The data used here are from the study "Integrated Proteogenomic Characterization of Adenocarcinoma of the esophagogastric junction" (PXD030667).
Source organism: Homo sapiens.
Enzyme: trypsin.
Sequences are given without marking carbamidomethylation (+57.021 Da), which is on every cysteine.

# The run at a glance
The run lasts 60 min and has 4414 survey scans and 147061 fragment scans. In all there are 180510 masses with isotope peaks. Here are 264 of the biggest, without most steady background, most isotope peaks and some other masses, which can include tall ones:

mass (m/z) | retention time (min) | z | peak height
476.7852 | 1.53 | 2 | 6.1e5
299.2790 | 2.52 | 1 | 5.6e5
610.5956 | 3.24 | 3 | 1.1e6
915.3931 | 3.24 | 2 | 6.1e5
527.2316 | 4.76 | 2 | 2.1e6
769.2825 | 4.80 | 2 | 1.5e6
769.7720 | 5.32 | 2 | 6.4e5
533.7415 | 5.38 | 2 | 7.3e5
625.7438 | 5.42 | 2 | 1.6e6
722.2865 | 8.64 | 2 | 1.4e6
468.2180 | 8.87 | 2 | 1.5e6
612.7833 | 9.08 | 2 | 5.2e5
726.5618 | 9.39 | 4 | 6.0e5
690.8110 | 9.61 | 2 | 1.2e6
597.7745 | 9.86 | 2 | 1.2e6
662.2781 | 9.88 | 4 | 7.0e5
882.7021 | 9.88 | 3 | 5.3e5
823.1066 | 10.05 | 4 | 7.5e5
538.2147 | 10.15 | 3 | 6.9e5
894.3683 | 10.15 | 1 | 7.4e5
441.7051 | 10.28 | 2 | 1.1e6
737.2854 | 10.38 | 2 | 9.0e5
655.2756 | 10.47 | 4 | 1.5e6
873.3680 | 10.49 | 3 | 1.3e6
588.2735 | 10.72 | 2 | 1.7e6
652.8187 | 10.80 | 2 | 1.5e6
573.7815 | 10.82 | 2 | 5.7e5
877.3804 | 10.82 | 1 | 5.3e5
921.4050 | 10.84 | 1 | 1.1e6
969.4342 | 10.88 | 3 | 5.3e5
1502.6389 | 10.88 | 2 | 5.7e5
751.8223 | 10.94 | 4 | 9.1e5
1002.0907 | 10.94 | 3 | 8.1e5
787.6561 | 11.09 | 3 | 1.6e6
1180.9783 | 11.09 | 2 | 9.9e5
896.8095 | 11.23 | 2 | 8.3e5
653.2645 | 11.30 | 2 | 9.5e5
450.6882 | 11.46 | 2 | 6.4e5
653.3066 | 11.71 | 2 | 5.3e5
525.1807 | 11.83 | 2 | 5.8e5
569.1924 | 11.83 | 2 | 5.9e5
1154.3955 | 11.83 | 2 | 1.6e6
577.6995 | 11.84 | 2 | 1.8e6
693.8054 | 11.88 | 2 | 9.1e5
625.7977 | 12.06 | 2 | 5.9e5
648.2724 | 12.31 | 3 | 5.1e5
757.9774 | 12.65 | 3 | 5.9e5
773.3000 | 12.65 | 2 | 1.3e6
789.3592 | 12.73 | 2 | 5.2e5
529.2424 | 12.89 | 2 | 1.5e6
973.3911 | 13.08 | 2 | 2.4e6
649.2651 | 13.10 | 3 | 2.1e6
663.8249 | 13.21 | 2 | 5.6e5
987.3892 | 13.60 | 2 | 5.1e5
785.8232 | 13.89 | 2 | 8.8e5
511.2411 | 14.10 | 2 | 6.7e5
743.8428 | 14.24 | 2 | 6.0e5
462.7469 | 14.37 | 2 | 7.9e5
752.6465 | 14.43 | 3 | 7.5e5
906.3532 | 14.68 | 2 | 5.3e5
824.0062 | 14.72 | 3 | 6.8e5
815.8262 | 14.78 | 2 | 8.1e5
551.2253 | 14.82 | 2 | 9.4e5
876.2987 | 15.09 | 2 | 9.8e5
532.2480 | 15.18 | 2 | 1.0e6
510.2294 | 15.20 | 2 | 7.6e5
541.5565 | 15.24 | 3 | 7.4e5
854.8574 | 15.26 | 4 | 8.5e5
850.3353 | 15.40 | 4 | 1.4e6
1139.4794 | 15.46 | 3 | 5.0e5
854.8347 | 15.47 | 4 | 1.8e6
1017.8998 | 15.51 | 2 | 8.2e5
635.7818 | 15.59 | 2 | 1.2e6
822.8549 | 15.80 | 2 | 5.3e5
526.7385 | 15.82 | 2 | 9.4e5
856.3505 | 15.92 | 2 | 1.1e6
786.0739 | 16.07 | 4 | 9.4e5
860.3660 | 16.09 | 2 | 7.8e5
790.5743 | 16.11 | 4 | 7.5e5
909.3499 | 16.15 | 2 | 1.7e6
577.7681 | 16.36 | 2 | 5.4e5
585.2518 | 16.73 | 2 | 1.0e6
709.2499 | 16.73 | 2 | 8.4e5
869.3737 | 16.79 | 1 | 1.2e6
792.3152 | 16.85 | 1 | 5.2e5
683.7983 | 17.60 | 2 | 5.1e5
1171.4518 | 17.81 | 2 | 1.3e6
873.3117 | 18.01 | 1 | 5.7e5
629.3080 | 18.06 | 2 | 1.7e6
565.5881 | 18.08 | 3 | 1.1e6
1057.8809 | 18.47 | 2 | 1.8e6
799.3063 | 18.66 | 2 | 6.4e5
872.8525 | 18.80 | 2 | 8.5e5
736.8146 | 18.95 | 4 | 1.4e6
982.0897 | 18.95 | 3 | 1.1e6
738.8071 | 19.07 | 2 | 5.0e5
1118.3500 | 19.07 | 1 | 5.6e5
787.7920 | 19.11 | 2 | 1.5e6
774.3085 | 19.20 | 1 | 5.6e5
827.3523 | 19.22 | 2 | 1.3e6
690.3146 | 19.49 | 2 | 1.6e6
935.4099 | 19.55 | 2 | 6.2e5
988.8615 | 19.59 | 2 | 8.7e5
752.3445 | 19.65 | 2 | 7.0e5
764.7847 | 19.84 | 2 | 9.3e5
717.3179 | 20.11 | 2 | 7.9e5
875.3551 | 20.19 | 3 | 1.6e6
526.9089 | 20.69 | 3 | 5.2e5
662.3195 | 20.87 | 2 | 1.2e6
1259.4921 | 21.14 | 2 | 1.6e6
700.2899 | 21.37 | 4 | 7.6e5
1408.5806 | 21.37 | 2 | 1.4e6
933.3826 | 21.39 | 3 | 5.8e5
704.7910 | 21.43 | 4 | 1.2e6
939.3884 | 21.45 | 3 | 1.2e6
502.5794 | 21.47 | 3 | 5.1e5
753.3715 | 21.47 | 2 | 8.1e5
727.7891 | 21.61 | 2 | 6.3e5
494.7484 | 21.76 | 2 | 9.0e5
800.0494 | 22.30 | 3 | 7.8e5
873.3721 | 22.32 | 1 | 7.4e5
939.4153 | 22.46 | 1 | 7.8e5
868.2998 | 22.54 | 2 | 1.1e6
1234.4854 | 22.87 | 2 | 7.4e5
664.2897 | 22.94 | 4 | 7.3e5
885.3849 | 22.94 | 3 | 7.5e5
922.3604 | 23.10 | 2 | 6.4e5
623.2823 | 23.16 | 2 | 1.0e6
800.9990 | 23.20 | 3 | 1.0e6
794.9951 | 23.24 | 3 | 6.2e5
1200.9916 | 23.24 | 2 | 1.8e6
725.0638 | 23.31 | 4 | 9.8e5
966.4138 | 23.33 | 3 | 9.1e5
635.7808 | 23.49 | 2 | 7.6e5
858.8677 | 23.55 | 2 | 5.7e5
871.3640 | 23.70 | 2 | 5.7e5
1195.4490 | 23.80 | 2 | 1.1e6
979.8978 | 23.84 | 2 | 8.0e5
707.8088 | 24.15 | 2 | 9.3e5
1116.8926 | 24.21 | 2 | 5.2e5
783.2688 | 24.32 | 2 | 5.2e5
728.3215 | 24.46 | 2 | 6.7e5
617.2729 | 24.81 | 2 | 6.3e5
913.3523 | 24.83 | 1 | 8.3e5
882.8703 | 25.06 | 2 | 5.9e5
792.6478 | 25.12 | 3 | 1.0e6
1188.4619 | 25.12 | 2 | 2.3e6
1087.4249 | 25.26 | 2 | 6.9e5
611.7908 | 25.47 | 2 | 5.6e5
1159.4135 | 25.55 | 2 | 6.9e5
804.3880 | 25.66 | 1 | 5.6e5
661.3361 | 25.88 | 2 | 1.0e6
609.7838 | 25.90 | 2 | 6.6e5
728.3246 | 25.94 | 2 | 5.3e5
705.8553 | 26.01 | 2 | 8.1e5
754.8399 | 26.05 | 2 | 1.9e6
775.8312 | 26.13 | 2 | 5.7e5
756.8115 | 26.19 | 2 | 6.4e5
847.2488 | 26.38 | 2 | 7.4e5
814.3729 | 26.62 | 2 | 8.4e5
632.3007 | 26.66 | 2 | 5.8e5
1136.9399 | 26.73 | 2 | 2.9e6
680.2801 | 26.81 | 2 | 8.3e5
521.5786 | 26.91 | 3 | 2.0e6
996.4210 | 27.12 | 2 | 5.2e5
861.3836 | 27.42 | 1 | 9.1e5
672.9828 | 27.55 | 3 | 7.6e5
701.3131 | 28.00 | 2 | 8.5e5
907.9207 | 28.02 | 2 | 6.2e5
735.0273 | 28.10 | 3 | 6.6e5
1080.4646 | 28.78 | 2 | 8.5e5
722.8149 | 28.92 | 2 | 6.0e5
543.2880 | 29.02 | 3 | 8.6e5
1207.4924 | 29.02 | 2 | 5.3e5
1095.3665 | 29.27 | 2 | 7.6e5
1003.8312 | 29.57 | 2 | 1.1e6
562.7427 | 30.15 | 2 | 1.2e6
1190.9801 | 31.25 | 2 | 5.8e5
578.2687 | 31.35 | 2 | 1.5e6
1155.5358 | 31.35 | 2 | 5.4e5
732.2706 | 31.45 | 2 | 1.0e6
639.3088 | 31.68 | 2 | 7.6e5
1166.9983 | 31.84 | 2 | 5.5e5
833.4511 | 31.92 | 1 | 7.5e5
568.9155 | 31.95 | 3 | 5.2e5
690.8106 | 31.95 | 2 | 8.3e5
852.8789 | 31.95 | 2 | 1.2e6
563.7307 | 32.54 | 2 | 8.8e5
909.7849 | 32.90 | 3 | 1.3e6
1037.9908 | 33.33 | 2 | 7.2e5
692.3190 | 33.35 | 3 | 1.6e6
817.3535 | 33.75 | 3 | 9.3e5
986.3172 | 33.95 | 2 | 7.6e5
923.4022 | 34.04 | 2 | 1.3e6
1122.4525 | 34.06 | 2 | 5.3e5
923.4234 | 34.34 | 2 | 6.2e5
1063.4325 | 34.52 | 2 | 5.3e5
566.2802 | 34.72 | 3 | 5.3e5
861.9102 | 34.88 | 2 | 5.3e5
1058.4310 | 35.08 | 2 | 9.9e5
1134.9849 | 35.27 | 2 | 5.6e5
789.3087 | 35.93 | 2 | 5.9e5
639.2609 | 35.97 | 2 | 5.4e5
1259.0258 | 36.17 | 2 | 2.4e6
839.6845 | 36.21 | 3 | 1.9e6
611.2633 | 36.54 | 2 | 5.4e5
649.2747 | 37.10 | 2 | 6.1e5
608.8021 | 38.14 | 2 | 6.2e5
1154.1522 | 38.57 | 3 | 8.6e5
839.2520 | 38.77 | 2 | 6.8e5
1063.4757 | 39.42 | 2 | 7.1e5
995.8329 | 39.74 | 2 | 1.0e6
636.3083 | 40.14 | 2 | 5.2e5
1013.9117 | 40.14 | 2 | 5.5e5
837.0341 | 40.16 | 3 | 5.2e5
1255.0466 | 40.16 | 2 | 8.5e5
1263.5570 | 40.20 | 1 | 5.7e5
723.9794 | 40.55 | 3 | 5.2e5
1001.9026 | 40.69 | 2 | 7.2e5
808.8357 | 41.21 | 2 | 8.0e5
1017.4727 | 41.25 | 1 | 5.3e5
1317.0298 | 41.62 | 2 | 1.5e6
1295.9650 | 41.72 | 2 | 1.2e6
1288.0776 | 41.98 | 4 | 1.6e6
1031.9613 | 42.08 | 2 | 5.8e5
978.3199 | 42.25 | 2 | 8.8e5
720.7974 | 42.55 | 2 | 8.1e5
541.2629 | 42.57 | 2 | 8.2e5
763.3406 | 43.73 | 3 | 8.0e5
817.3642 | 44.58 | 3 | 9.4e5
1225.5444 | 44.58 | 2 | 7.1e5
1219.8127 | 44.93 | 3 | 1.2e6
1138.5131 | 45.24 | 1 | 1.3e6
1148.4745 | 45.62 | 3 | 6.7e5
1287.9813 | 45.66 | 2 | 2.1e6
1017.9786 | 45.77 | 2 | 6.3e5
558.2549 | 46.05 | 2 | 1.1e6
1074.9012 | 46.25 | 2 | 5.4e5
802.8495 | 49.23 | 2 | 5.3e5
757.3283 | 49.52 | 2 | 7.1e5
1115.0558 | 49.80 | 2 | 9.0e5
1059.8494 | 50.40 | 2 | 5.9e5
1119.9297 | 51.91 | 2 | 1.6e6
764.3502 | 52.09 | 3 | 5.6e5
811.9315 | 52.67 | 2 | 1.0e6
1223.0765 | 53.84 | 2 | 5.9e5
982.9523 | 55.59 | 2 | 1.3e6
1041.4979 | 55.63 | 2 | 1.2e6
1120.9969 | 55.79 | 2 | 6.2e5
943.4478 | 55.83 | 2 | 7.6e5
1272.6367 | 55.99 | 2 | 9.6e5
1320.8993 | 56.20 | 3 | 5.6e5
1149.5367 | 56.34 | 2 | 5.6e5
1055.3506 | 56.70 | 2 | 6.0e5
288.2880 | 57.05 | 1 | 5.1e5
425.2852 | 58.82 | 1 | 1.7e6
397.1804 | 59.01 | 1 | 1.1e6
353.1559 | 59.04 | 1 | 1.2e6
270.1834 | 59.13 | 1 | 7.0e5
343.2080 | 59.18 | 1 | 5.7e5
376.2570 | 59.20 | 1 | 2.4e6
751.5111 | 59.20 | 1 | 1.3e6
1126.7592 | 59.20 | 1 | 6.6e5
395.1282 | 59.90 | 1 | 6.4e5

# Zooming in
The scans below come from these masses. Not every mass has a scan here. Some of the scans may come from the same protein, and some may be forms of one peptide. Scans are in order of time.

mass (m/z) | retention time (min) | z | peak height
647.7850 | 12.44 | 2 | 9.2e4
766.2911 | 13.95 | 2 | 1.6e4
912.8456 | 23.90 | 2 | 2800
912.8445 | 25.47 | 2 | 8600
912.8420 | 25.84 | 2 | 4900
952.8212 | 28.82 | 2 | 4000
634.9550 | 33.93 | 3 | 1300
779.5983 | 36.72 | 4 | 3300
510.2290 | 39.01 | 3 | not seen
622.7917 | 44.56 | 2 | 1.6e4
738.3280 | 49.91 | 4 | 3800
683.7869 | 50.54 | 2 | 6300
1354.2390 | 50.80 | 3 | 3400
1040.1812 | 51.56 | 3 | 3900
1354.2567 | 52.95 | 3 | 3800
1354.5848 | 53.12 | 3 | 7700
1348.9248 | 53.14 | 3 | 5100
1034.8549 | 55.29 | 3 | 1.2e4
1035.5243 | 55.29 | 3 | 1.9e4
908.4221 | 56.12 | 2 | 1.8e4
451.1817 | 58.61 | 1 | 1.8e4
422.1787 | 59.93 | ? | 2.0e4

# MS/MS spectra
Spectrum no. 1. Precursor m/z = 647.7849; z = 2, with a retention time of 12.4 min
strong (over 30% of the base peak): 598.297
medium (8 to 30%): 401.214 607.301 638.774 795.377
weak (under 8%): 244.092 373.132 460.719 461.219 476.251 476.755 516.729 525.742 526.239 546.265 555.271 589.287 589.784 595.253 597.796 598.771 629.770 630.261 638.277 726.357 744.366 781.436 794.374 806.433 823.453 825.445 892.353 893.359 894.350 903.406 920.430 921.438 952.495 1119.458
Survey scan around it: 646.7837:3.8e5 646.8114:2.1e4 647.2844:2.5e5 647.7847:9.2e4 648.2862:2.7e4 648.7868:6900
Suggested sequence: AQNEKGVS(+79.97)EPR (0.60); something unlisted (0.40)
Protein: Titin (TTN, Q8WZ42), if the peptide is right
Fragment ions:
ion	m/z
y3	401.214

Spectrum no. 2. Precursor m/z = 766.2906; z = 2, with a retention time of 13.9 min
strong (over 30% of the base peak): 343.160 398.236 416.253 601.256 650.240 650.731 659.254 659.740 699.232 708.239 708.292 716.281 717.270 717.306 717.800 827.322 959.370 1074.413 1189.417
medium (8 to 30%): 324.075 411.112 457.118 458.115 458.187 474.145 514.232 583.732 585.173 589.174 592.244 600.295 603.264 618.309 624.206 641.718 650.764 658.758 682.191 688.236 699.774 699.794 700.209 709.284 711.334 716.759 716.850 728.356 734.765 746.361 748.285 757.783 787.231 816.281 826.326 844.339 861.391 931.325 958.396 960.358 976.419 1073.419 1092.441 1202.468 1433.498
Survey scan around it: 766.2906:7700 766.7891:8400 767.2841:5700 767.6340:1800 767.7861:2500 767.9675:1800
Suggested sequence: VDQDDDQDSSS(+79.97)LK (0.55); VDQDDDQDSS(+79.97)SLK (0.40)
The doubt is over which residue is modified.
Protein: RING finger protein 214 (RNF214, Q8ND24)
Fragment ions, assuming the first:
ion	m/z
b3	343.160
y4-H3PO4	416.253
b4	458.187
int. DQDD	474.145
y4	514.232
y5	601.256
y6-H3PO4	618.309
y11-H2O++	650.240
y11-NH3++	650.731
y11++	659.254
b6	688.236
y12-NH3++	708.239
y6	716.281
y12++	716.759
parent-H3PO4++	717.306
y7-H3PO4	746.361
parent-NH3++	757.783
y7-H2O	826.326
y7-NH3	827.322
y7	844.339
y8-H3PO4	861.391
b8	931.325
y8	959.370
y9-H3PO4	976.419
y9	1074.413
y10	1189.417

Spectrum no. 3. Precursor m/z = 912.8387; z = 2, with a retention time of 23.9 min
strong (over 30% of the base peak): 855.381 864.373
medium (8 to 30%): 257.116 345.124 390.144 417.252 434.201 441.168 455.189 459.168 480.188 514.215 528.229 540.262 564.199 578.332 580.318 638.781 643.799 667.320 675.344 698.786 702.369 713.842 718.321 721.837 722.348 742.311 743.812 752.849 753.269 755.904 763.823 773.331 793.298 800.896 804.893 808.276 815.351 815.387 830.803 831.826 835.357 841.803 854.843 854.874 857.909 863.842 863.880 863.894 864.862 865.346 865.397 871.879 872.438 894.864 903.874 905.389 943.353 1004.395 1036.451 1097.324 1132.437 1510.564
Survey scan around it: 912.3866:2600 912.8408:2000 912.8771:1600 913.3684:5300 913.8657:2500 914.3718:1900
Suggested sequence: AACSSSEEDDCVS(+79.97)LSK (0.45); AACSSSEEDDCVSLS(+79.97)K (0.40)
The doubt is over which residue is modified.
Protein: Mitochondrial fission regulator 1-like (MTFR1L, Q9H019)
Fragment ions, assuming the first:
ion	m/z
b4	390.144
b5-H2O	459.168
b6	564.199
y6-H3PO4	675.344
y13-NH3++	753.269
y6	773.331
y14++	841.803
parent-H3PO4++	863.842
y8-H3PO4	905.389
y9	1132.437

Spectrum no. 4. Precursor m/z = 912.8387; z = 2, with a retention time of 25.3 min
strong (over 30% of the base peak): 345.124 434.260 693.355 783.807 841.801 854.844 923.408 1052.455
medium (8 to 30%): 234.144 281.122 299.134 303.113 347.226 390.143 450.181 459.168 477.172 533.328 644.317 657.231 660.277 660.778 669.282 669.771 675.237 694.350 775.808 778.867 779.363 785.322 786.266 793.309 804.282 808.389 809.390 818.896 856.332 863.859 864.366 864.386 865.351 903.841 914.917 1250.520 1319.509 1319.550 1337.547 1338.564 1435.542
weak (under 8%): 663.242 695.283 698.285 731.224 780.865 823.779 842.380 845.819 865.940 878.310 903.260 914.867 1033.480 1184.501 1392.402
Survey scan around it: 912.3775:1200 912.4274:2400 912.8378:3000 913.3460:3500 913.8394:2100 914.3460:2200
Suggested sequence: AACSSS(+79.97)EEDDCVSLSK (0.80); AACSS(+79.97)SEEDDCVSLSK (0.20)
The doubt is over which residue is modified.
Protein: Mitochondrial fission regulator 1-like (MTFR1L, Q9H019)
Fragment ions, assuming the first:
ion	m/z
y2	234.144
b3	303.113
y3	347.226
b4	390.143
y4	434.260
b5-H2O	459.168
b5	477.172
y5	533.328
y12-H3PO4++	669.282
b7-H3PO4	675.237
y6	693.355
b8-H3PO4	804.282
y7	808.389
y14++	841.801
parent-H3PO4++	863.859
parent-H3PO4++ M+1	864.366
parent-H2O++	903.841
y8	923.408
y9	1052.455
y11-H3PO4	1250.520
y12-H3PO4	1337.547
y12	1435.542

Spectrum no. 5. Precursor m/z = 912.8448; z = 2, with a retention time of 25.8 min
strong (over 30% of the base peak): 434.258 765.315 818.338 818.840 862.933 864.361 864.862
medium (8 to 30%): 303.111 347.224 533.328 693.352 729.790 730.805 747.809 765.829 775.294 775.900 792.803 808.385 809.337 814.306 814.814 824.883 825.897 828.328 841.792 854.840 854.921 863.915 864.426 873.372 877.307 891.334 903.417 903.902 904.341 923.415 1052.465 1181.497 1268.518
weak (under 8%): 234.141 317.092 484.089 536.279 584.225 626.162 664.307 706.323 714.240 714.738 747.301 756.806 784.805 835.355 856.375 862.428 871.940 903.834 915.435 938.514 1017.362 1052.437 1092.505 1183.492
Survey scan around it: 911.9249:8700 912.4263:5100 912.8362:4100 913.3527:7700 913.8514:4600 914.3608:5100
Suggested sequence: AACSS(+79.97)SEEDDCVSLSK (0.50); AACS(+79.97)SSEEDDCVSLSK (0.45)
The doubt is over which residue is modified.
Protein: Mitochondrial fission regulator 1-like (MTFR1L, Q9H019)
Fragment ions, assuming the first:
ion	m/z
y2	234.141
b3	303.111
y3	347.224
y4	434.258
y5	533.328
b6-H2O	626.162
y6	693.352
y14-H3PO4++	792.803
y7	808.385
y15-H3PO4++	828.328
y14++	841.792
y15++	877.307
parent-H2O++	903.834
parent-NH3++	904.341
y8	923.415
y9	1052.465
y10	1181.497
y11	1268.518

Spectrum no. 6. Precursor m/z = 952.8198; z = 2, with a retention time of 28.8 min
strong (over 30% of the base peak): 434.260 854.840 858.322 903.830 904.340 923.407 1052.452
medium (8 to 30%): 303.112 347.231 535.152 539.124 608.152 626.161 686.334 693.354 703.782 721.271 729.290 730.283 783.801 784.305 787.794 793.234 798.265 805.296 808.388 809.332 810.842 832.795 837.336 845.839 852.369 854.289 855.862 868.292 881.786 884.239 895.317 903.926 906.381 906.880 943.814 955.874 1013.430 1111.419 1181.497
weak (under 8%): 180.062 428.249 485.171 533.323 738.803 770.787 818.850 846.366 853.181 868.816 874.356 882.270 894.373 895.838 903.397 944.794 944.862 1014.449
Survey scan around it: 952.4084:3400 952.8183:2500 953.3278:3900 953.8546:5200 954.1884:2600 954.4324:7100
Suggested sequence: AACS(+79.97)S(+79.97)SEEDDCVSLSK (0.70); AACSS(+79.97)S(+79.97)EEDDCVSLSK (0.15); AACS(+79.97)SS(+79.97)EEDDCVSLSK (0.15)
The doubt is over which residue is modified.
Protein: Mitochondrial fission regulator 1-like (MTFR1L, Q9H019)
Fragment ions, assuming the first:
ion	m/z
b3	303.112
y3	347.231
y4	434.260
y5	533.323
b5-H3PO4	539.124
b6-H3PO4	626.161
y6	693.354
y7	808.388
y14-H3PO4++	832.795
b7	853.181
y14++	881.786
b8-H3PO4	884.239
parent-H3PO4++	903.830
y8-NH3	906.381
y8	923.407
parent-H2O++	943.814
y9	1052.452
y10	1181.497

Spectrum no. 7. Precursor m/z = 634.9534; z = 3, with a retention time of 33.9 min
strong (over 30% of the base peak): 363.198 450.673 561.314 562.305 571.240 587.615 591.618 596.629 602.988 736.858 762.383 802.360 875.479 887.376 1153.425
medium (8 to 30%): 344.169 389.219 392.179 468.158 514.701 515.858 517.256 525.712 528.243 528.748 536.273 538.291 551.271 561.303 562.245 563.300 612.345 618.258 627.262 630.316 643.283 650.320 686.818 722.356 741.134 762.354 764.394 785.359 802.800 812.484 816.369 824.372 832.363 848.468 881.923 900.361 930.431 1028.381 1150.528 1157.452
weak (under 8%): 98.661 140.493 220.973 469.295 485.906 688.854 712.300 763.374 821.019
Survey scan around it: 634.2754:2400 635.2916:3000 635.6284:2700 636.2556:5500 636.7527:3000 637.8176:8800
Suggested sequence: no reliable match

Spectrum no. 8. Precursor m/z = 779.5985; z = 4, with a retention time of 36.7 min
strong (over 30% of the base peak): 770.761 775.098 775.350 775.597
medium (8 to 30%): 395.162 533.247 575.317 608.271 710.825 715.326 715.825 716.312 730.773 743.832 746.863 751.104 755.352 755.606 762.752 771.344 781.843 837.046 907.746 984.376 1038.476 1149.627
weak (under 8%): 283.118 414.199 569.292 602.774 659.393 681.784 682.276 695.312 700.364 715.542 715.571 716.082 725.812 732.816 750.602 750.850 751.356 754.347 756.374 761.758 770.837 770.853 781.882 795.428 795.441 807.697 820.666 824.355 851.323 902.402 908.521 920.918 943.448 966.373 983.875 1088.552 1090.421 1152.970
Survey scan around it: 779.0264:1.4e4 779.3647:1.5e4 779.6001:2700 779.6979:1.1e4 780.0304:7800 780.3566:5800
Suggested sequence: EQHNVS(+79.97)PRDSAEGNDSYPSGIHLELQR (0.70); EQHNVSPRDS(+79.97)AEGNDSYPSGIHLELQR (0.15); something unlisted (0.15)
The doubt is over which residue is modified.
Protein: Sulfate transporter (SLC26A2, P50443)
Fragment ions, assuming the first:
ion	m/z
b3	395.162
y10++	575.317
b5	608.271
b13-H3PO4++	695.312
y12++	700.364
parent-H2O++++	775.098
parent-H2O++++ M+1	775.350
parent-H2O++++ M+2	775.597
y6	795.441
y24+++	907.746
y7	908.521
y17++	943.448
b17++	983.875
y10	1149.627

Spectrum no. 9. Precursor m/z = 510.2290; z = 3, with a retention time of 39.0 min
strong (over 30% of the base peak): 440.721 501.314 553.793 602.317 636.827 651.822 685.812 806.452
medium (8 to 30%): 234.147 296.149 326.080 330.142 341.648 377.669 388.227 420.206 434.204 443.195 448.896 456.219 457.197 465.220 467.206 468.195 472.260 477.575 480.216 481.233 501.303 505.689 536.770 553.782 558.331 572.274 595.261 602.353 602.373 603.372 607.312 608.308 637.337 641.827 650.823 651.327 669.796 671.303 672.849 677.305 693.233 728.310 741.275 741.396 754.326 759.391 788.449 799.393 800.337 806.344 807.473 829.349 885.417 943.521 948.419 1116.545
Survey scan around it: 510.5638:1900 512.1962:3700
Suggested sequence: SAS(+79.97)PYHGFTIVNR (0.99)
Protein: mRNA-decapping enzyme 1A (DCP1A, Q9NPI6)
Fragment ions:
ion	m/z
b3	326.080
b7-H3PO4++	341.648
y3	388.227
y8++	472.260
parent-H3PO4+++	477.575
y4	501.314
b9-H2O++	505.689
y9++	553.793
y10++	602.317
y5	602.353
y11-H3PO4++	636.827
y11-NH3++	677.305
y11++	685.812
y7-H2O	788.449
y7	806.452
b8-H3PO4	829.349
y8	943.521

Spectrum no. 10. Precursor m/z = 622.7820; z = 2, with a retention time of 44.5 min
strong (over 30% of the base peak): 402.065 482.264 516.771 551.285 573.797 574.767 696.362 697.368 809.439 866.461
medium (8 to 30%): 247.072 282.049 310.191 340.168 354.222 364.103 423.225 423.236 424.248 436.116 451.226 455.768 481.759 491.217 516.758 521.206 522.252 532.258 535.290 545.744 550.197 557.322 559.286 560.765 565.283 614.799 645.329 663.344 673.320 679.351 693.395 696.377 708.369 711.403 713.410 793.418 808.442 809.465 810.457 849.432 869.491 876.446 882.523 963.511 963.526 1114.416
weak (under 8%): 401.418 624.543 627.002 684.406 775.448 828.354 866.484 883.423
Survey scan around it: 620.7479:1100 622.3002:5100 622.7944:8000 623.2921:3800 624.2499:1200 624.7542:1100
Suggested sequence: NS(+79.97)PGLGSLVSPH (0.99)
Protein: RING finger protein 214 (RNF214, Q8ND24)
Fragment ions:
ion	m/z
b2	282.049
y3	340.168
b4	436.116
b5-H3PO4	451.226
y10++	482.264
y11-H3PO4++	516.771
parent-H3PO4++	573.797
y7	696.362
b8-H3PO4	708.369
y8	809.439
y9	866.484
y10	963.526

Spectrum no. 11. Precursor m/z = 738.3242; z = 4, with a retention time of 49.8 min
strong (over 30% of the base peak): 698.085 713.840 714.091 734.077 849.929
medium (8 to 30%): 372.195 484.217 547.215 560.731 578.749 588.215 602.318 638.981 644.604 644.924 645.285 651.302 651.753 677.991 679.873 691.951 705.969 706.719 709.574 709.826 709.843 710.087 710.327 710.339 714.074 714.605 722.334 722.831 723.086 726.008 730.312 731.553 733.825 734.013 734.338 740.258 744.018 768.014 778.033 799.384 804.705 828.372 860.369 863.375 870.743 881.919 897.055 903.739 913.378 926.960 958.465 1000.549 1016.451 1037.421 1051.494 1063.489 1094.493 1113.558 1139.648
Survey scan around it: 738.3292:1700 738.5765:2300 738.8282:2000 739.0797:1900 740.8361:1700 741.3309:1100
Suggested sequence: DKQS(+79.97)PSQANGCSDHRPIDILEM(+15.99)LSR (0.40); something unlisted (0.60)
Protein: mRNA-decapping enzyme 1A (DCP1A, Q9NPI6), if the peptide is right
Fragment ions:
ion	m/z
b3	372.195
b10++	547.215
y16+++	638.981
y5	651.302
y11++	679.873
b18+++	691.951
y24++++	709.574
y24++++ M+1	709.826
parent-H3PO4++++	713.840
parent-H3PO4++++ M+1	714.091
parent-CH4SO++++	722.334
parent-H2O++++	733.825
parent-NH3++++	734.077
y21+++	804.705
y22+++	860.369
b23+++	897.055
b18++	1037.421

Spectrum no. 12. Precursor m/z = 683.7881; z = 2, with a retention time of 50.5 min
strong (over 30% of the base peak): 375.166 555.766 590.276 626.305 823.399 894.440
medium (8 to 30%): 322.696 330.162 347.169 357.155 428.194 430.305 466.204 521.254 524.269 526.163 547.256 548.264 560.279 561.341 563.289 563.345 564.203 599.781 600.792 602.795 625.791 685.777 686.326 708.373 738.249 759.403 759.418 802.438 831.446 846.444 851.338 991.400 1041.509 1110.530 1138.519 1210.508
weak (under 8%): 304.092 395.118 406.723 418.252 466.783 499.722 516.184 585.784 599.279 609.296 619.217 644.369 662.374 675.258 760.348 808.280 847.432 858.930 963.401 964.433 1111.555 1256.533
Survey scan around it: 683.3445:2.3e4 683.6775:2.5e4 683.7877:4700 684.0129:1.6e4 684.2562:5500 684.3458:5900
Suggested sequence: ASS(+79.97)FADM(+15.99)MGILK (0.80); AS(+79.97)SFADM(+15.99)MGILK (0.15)
The doubt is over which residue is modified.
Protein: Mitochondrial fission regulator 1-like (MTFR1L, Q9H019)
Fragment ions, assuming the first:
ion	m/z
b4-H3PO4	375.166
y4	430.305
y9++	521.254
b5-H2O	526.163
y10-H3PO4++	555.766
y5	561.341
y11-H3PO4++	599.279
y6	708.373
y7-CH4SO	759.403
y7	823.399
y8	894.440
y9	1041.509
y10-H3PO4	1110.530

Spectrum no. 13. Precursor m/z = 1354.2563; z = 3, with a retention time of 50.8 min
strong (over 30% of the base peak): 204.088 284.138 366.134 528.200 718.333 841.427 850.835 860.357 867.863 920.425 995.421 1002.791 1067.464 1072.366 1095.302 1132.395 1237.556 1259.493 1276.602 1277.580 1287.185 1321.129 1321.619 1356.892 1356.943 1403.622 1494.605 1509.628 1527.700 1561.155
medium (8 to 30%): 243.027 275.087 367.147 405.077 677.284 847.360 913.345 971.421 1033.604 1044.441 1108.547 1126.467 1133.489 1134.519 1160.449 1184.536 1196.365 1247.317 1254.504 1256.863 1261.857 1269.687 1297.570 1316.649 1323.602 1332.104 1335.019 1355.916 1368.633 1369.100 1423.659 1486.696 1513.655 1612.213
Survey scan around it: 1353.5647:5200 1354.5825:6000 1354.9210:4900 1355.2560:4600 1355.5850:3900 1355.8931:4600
Suggested sequence: NQMGDSNISS(+79.97)PGLQPSTQLSNLGSTETLEEM(+15.99)PSGSQDK (0.45); NQMGDSNIS(+79.97)SPGLQPSTQLSNLGSTETLEEM(+15.99)PSGSQDK (0.10); something unlisted (0.45)
The doubt is over which residue is modified.
Protein: mRNA-decapping enzyme 1A (DCP1A, Q9NPI6), if the peptide is right
Fragment ions, assuming the first:
ion	m/z
y7	718.333
y8-H2O	847.360
b8	860.357
y22++	1184.536
y24++	1276.602
parent-H3PO4+++	1321.619
y25-NH3++	1332.104
b14	1509.628

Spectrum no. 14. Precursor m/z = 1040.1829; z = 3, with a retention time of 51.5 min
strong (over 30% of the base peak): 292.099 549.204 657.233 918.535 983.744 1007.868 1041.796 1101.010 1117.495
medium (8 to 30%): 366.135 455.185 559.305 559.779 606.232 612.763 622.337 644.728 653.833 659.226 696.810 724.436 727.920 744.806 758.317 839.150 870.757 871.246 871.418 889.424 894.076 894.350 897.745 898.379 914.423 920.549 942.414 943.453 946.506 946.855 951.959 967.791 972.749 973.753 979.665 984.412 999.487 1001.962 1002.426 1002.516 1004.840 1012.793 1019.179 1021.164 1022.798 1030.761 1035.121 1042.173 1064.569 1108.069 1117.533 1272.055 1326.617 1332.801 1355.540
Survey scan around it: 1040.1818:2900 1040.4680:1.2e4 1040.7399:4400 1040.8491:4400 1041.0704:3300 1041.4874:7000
Suggested sequence: NS(+79.97)PGLGSLVSPHGPHM(+15.99)PPAASIPPPPGLGGVK (0.40); NSPGLGSLVS(+79.97)PHGPHM(+15.99)PPAASIPPPPGLGGVK (0.15); something unlisted (0.45)
The doubt is over which residue is modified.
Protein: RING finger protein 214 (RNF214, Q8ND24), if the peptide is right
Fragment ions, assuming the first:
ion	m/z
b5	549.204
b6	606.232
y8	724.436
y16++	727.920
y10	918.535
y30+++	946.506
b20-H3PO4++	951.959
b22++	1101.010

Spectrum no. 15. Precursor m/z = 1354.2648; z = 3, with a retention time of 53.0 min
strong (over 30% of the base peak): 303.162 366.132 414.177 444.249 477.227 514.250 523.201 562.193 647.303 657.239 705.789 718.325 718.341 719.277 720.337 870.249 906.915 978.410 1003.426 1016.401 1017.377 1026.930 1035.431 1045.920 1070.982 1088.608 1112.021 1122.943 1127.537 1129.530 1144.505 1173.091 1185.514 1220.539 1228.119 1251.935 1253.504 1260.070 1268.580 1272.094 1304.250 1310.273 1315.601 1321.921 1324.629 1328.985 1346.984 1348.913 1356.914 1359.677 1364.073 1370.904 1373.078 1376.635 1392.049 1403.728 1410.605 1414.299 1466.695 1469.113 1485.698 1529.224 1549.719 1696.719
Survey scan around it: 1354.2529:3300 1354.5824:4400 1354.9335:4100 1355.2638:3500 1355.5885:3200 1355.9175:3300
Suggested sequence: NQM(+15.99)GDSNISS(+79.97)PGLQPSTQLSNLGSTETLEEMPSGSQDK (0.35); NQM(+15.99)GDSNIS(+79.97)SPGLQPSTQLSNLGSTETLEEMPSGSQDK (0.20); NQM(+15.99)GDS(+79.97)NISSPGLQPSTQLSNLGSTETLEEMPSGSQDK (0.05); something unlisted (0.40)
The doubt is over which residue is modified.
Protein: mRNA-decapping enzyme 1A (DCP1A, Q9NPI6), if the peptide is right
Fragment ions, assuming the first:
ion	m/z
y4	477.227
b5	562.193
y7	718.341
y9	978.410
y11	1220.539
y24-NH3++	1260.070
y24++	1268.580
y29++	1549.719

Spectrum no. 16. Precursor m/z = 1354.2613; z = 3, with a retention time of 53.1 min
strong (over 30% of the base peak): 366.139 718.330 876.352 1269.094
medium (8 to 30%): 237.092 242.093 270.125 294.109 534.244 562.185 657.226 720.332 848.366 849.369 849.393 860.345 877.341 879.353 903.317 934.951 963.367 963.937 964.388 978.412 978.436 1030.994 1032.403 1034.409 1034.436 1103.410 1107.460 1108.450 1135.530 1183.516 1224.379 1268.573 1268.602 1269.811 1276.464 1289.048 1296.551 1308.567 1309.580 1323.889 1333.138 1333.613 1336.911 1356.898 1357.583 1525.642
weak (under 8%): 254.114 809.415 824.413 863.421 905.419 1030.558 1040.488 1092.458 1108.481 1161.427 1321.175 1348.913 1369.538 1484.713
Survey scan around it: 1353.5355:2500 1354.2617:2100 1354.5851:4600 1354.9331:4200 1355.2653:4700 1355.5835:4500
Suggested sequence: NQM(+15.99)GDSNISS(+79.97)PGLQPSTQLSNLGSTETLEEMPSGSQDK (0.60); NQM(+15.99)GDSNISSPGLQPSTQLSNLGSTET(+79.97)LEEMPSGSQDK (0.05); something unlisted (0.35)
The doubt is over which residue is modified.
Protein: mRNA-decapping enzyme 1A (DCP1A, Q9NPI6), if the peptide is right
Fragment ions, assuming the first:
ion	m/z
y5	534.244
b5	562.185
y7	718.330
y16++	848.366
y8	849.369
b8	876.352
b9	963.367
y9	978.412
b10-H3PO4	1032.403
y10	1107.460
y24++	1268.602

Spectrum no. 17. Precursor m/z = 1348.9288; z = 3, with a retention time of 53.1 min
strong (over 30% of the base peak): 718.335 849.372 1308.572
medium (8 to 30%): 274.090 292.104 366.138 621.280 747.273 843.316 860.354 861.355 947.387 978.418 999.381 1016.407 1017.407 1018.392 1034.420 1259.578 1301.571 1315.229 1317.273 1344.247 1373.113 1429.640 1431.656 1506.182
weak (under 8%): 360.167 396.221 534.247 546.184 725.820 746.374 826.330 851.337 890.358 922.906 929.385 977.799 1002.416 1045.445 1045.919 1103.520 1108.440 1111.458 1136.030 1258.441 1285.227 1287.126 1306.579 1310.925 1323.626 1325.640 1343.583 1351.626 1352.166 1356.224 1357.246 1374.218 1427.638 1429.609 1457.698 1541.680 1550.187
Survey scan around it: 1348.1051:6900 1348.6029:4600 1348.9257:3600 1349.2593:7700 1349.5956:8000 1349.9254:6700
Suggested sequence: NQMGDSNISSPGLQPSTQLSNLGSTET(+79.97)LEEMPSGSQDK (0.40); NQMGDSNISSPGLQPSTQLSNLGS(+79.97)TETLEEMPSGSQDK (0.20); NQMGDSNISSPGLQPSTQLSNLGST(+79.97)ETLEEMPSGSQDK (0.15); NQMGDSNISSPGLQPSTQLS(+79.97)NLGSTETLEEMPSGSQDK (0.10); something unlisted (0.15)
The doubt is over which residue is modified.
Protein: mRNA-decapping enzyme 1A (DCP1A, Q9NPI6)
Fragment ions, assuming the first:
ion	m/z
int. PGLQ	396.221
y5	534.247
y6	621.280
y7	718.335
b7	747.273
y8	849.372
y15-NH3++	851.337
b8	860.354
b9-H2O	929.385
b9	947.387
y9	978.418
b10-H2O	1016.407
b10-NH3	1017.407
b10	1034.420
y19++	1045.445
y24-H3PO4++	1259.578
b13	1301.571
y24++	1308.572
y25-H3PO4++	1323.626
b14	1429.640
y28++	1506.182

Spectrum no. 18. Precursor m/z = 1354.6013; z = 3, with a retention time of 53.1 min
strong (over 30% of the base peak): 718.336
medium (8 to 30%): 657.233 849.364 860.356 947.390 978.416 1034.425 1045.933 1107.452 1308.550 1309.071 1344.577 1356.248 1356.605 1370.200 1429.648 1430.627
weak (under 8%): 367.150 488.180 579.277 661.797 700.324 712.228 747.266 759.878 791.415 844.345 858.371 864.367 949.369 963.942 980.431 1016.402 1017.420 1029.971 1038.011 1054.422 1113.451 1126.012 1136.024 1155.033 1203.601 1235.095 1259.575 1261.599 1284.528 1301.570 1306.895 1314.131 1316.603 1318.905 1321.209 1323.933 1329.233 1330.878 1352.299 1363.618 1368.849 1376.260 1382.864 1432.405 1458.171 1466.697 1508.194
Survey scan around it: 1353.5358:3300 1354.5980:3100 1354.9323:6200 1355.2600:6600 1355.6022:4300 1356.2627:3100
Suggested sequence: NQMGDSNISSP(+15.99)GLQPSTQLSNLGS(+79.97)TETLEEMPSGSQDK with an M+1 precursor (0.40); NQMGDSNISSPGLQP(+15.99)STQLSNLGS(+79.97)TETLEEMPSGSQDK with an M+1 precursor (0.20); something unlisted (0.40)
The doubt is over which residue is modified.
Protein: mRNA-decapping enzyme 1A (DCP1A, Q9NPI6), if the peptide is right
Fragment ions, assuming the first:
ion	m/z
y7-H2O	700.324
y7	718.336
b7	747.266
y8	849.364
b8	860.356
b9	947.390
y9	978.416
b10-H2O	1016.402
b10	1034.425
y10	1107.452
y24-H3PO4++	1259.575
y24++	1308.550
y25-H2O++	1363.618

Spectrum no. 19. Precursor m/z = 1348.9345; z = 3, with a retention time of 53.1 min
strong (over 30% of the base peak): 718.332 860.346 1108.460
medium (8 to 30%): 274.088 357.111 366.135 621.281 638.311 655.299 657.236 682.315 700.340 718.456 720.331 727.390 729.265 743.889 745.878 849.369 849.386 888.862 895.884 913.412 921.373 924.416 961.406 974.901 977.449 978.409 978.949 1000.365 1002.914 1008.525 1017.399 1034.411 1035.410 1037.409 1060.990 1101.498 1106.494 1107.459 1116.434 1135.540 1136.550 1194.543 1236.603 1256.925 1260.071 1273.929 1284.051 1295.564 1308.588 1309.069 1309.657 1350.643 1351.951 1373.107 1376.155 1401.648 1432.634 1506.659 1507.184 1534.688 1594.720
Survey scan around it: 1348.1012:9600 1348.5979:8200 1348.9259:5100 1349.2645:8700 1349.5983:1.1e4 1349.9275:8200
Suggested sequence: NQMGDSNISSPGLQPSTQLSNLGSTET(+79.97)LEEMPSGSQDK (0.55); NQMGDSNISSPGLQPSTQLSNLGS(+79.97)TETLEEMPSGSQDK (0.15); NQMGDSNISSPGLQPSTQLSNLGST(+79.97)ETLEEMPSGSQDK (0.10); something unlisted (0.20)
The doubt is over which residue is modified.
Protein: mRNA-decapping enzyme 1A (DCP1A, Q9NPI6), if the peptide is right
Fragment ions, assuming the first:
ion	m/z
y6	621.281
y7	718.332
b7-H2O	729.265
y8	849.369
b8	860.346
y9-NH3	961.406
y9	978.409
b10-NH3	1017.399
b10	1034.411
b10 M+1	1035.410
y10	1107.459
y24++	1308.588
y13-H3PO4	1432.634

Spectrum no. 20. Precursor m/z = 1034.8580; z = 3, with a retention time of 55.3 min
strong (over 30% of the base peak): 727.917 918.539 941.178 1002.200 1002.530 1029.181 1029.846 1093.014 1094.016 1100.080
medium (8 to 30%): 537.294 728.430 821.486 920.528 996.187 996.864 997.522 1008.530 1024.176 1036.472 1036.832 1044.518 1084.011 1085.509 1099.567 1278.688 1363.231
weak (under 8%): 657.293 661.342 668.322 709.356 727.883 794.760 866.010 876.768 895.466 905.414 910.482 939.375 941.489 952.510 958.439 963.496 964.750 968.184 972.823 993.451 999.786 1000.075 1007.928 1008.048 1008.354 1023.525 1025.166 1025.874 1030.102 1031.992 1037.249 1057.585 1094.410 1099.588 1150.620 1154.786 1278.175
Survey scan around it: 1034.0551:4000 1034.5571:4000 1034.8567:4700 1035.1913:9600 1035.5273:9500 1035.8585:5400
Suggested sequence: NS(+79.97)PGLGSLVSPHGPHMPPAASIPPPPGLGGVK (0.25); NSPGLGS(+79.97)LVSPHGPHMPPAASIPPPPGLGGVK (0.25); NSPGLGSLVS(+79.97)PHGPHMPPAASIPPPPGLGGVK (0.10); something unlisted (0.40)
The doubt is over which residue is modified.
Protein: RING finger protein 214 (RNF214, Q8ND24), if the peptide is right
Fragment ions, assuming the first:
ion	m/z
int. PHGPHM	657.293
y16++	727.917
y9	821.486
b9	905.414
y19++	910.482
y10	918.539
y30+++	941.178
parent-H3PO4+++	1002.200
parent-H3PO4+++ M+1	1002.530
parent-NH3+++	1029.181
b21++	1036.472
b22-H2O++	1084.011
b22++	1093.014
y23++	1099.588

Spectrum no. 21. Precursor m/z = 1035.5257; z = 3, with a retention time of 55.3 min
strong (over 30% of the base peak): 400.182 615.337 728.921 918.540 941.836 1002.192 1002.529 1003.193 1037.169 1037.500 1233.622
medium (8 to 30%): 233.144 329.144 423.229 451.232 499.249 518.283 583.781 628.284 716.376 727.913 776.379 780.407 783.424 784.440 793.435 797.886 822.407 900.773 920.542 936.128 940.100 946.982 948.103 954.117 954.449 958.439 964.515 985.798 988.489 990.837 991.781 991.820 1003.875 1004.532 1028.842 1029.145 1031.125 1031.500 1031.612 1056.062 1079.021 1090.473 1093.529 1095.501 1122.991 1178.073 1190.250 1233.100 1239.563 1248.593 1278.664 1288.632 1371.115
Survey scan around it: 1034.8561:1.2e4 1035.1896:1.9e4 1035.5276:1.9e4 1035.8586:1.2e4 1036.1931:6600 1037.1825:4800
Suggested sequence: NS(+79.97)PGLGSLVSPHGPHMPPAASIPPPPGLGGVK with an M+2 precursor (0.25); NSPGLGSLVS(+79.97)PHGPHMPPAASIPPPPGLGGVK with an M+2 precursor (0.10); something unlisted (0.65)
The doubt is over which residue is modified.
Protein: RING finger protein 214 (RNF214, Q8ND24), if the peptide is right
Fragment ions, assuming the first:
ion	m/z
b5-H3PO4	451.232
y16++	727.913
y17-H2O++	784.440
y17++	793.435
y10	918.540
parent-H3PO4+++	1002.192
parent-H3PO4+++ M+1	1002.529
parent-H2O+++	1028.842
y11	1031.612
y22++	1056.062

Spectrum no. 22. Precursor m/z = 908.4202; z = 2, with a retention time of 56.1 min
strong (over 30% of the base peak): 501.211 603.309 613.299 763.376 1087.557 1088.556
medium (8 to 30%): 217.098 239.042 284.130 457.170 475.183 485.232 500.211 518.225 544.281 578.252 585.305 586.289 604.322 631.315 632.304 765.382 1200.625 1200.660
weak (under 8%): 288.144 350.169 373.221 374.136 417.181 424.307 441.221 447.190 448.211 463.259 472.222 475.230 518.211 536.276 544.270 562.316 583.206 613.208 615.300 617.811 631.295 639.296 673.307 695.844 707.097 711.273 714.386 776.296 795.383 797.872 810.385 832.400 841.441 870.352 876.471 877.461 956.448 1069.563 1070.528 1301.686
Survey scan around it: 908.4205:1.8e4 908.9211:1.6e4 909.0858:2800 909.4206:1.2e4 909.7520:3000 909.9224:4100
Suggested sequence: AS(+79.97)FETLPNISDLCLR (0.90)
Protein: Mitochondrial fission regulator 1-like (MTFR1L, Q9H019)
Fragment ions:
ion	m/z
b2	239.042
b4-H3PO4	417.181
b5-H3PO4	518.225
y9++	544.281
b6-H2O	711.273
y6	763.376
y9-NH3	1070.528
y9	1087.557
y9 M+1	1088.556
y11	1301.686

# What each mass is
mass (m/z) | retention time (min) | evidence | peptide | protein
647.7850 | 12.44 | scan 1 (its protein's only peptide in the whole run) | AQNEKGVS(+79.97)EPR (uncertain) | TTN, if the peptide is right (rests on one peptide)
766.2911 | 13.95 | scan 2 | VDQDDDQDSSS(+79.97)LK (site uncertain) | RNF214
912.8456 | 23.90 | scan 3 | AACSSSEEDDCVS(+79.97)LSK (site uncertain) | MTFR1L
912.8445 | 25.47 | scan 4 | AACSSS(+79.97)EEDDCVSLSK (site uncertain) | MTFR1L
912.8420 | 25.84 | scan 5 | AACSS(+79.97)SEEDDCVSLSK (site uncertain) | MTFR1L
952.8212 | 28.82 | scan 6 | AACS(+79.97)S(+79.97)SEEDDCVSLSK (site uncertain) | MTFR1L
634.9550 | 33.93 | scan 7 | unlabelled | -
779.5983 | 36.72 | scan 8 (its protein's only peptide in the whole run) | EQHNVS(+79.97)PRDSAEGNDSYPSGIHLELQR (site uncertain) | SLC26A2 (rests on one peptide)
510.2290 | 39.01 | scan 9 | SAS(+79.97)PYHGFTIVNR | DCP1A
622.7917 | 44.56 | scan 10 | NS(+79.97)PGLGSLVSPH | RNF214
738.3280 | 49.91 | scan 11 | DKQS(+79.97)PSQANGCSDHRPIDILEM(+15.99)LSR (only a guess) | DCP1A, if the peptide is right
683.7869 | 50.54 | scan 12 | ASS(+79.97)FADM(+15.99)MGILK (site uncertain) | MTFR1L
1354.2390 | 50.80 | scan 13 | NQMGDSNISS(+79.97)PGLQPSTQLSNLGSTETLEEM(+15.99)PSGSQDK (only a guess) | DCP1A, if the peptide is right
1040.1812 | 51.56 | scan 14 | NS(+79.97)PGLGSLVSPHGPHM(+15.99)PPAASIPPPPGLGGVK (only a guess) | RNF214, if the peptide is right
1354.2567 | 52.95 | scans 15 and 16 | NQM(+15.99)GDSNISS(+79.97)PGLQPSTQLSNLGSTETLEEMPSGSQDK (uncertain) | DCP1A, if the peptide is right
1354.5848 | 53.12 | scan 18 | NQMGDSNISSP(+15.99)GLQPSTQLSNLGS(+79.97)TETLEEMPSGSQDK with an M+1 precursor (only a guess) | DCP1A, if the peptide is right
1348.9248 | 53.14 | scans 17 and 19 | NQMGDSNISSPGLQPSTQLSNLGSTET(+79.97)LEEMPSGSQDK (uncertain) | DCP1A, if the peptide is right
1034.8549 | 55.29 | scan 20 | NS(+79.97)PGLGSLVSPHGPHMPPAASIPPPPGLGGVK (only a guess) | RNF214, if the peptide is right
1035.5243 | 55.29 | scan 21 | NS(+79.97)PGLGSLVSPHGPHMPPAASIPPPPGLGGVK with an M+2 precursor (only a guess) | RNF214, if the peptide is right
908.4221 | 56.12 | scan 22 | AS(+79.97)FETLPNISDLCLR | MTFR1L
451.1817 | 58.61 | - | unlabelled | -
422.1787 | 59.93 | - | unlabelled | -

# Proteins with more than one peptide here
- Scans 2 and 10: 2 peptides of RING finger protein 214 (RNF214, Q8ND24). These scans cover residues 186-198 and 510-521 of its 703 residues. Scans 14, 20 and 21 may belong here too.
- Scans 3, 4, 5, 6, 12 and 22: 3 peptides of Mitochondrial fission regulator 1-like (MTFR1L, Q9H019). These scans cover residues 40-54 and 220-247 of its 292 residues.
- Scans 9 and 17: 2 peptides of mRNA-decapping enzyme 1A (DCP1A, Q9NPI6). These scans cover residues 60-72 and 171-208 of its 582 residues. Scans 11, 13, 15, 16, 18 and 19 may belong here too.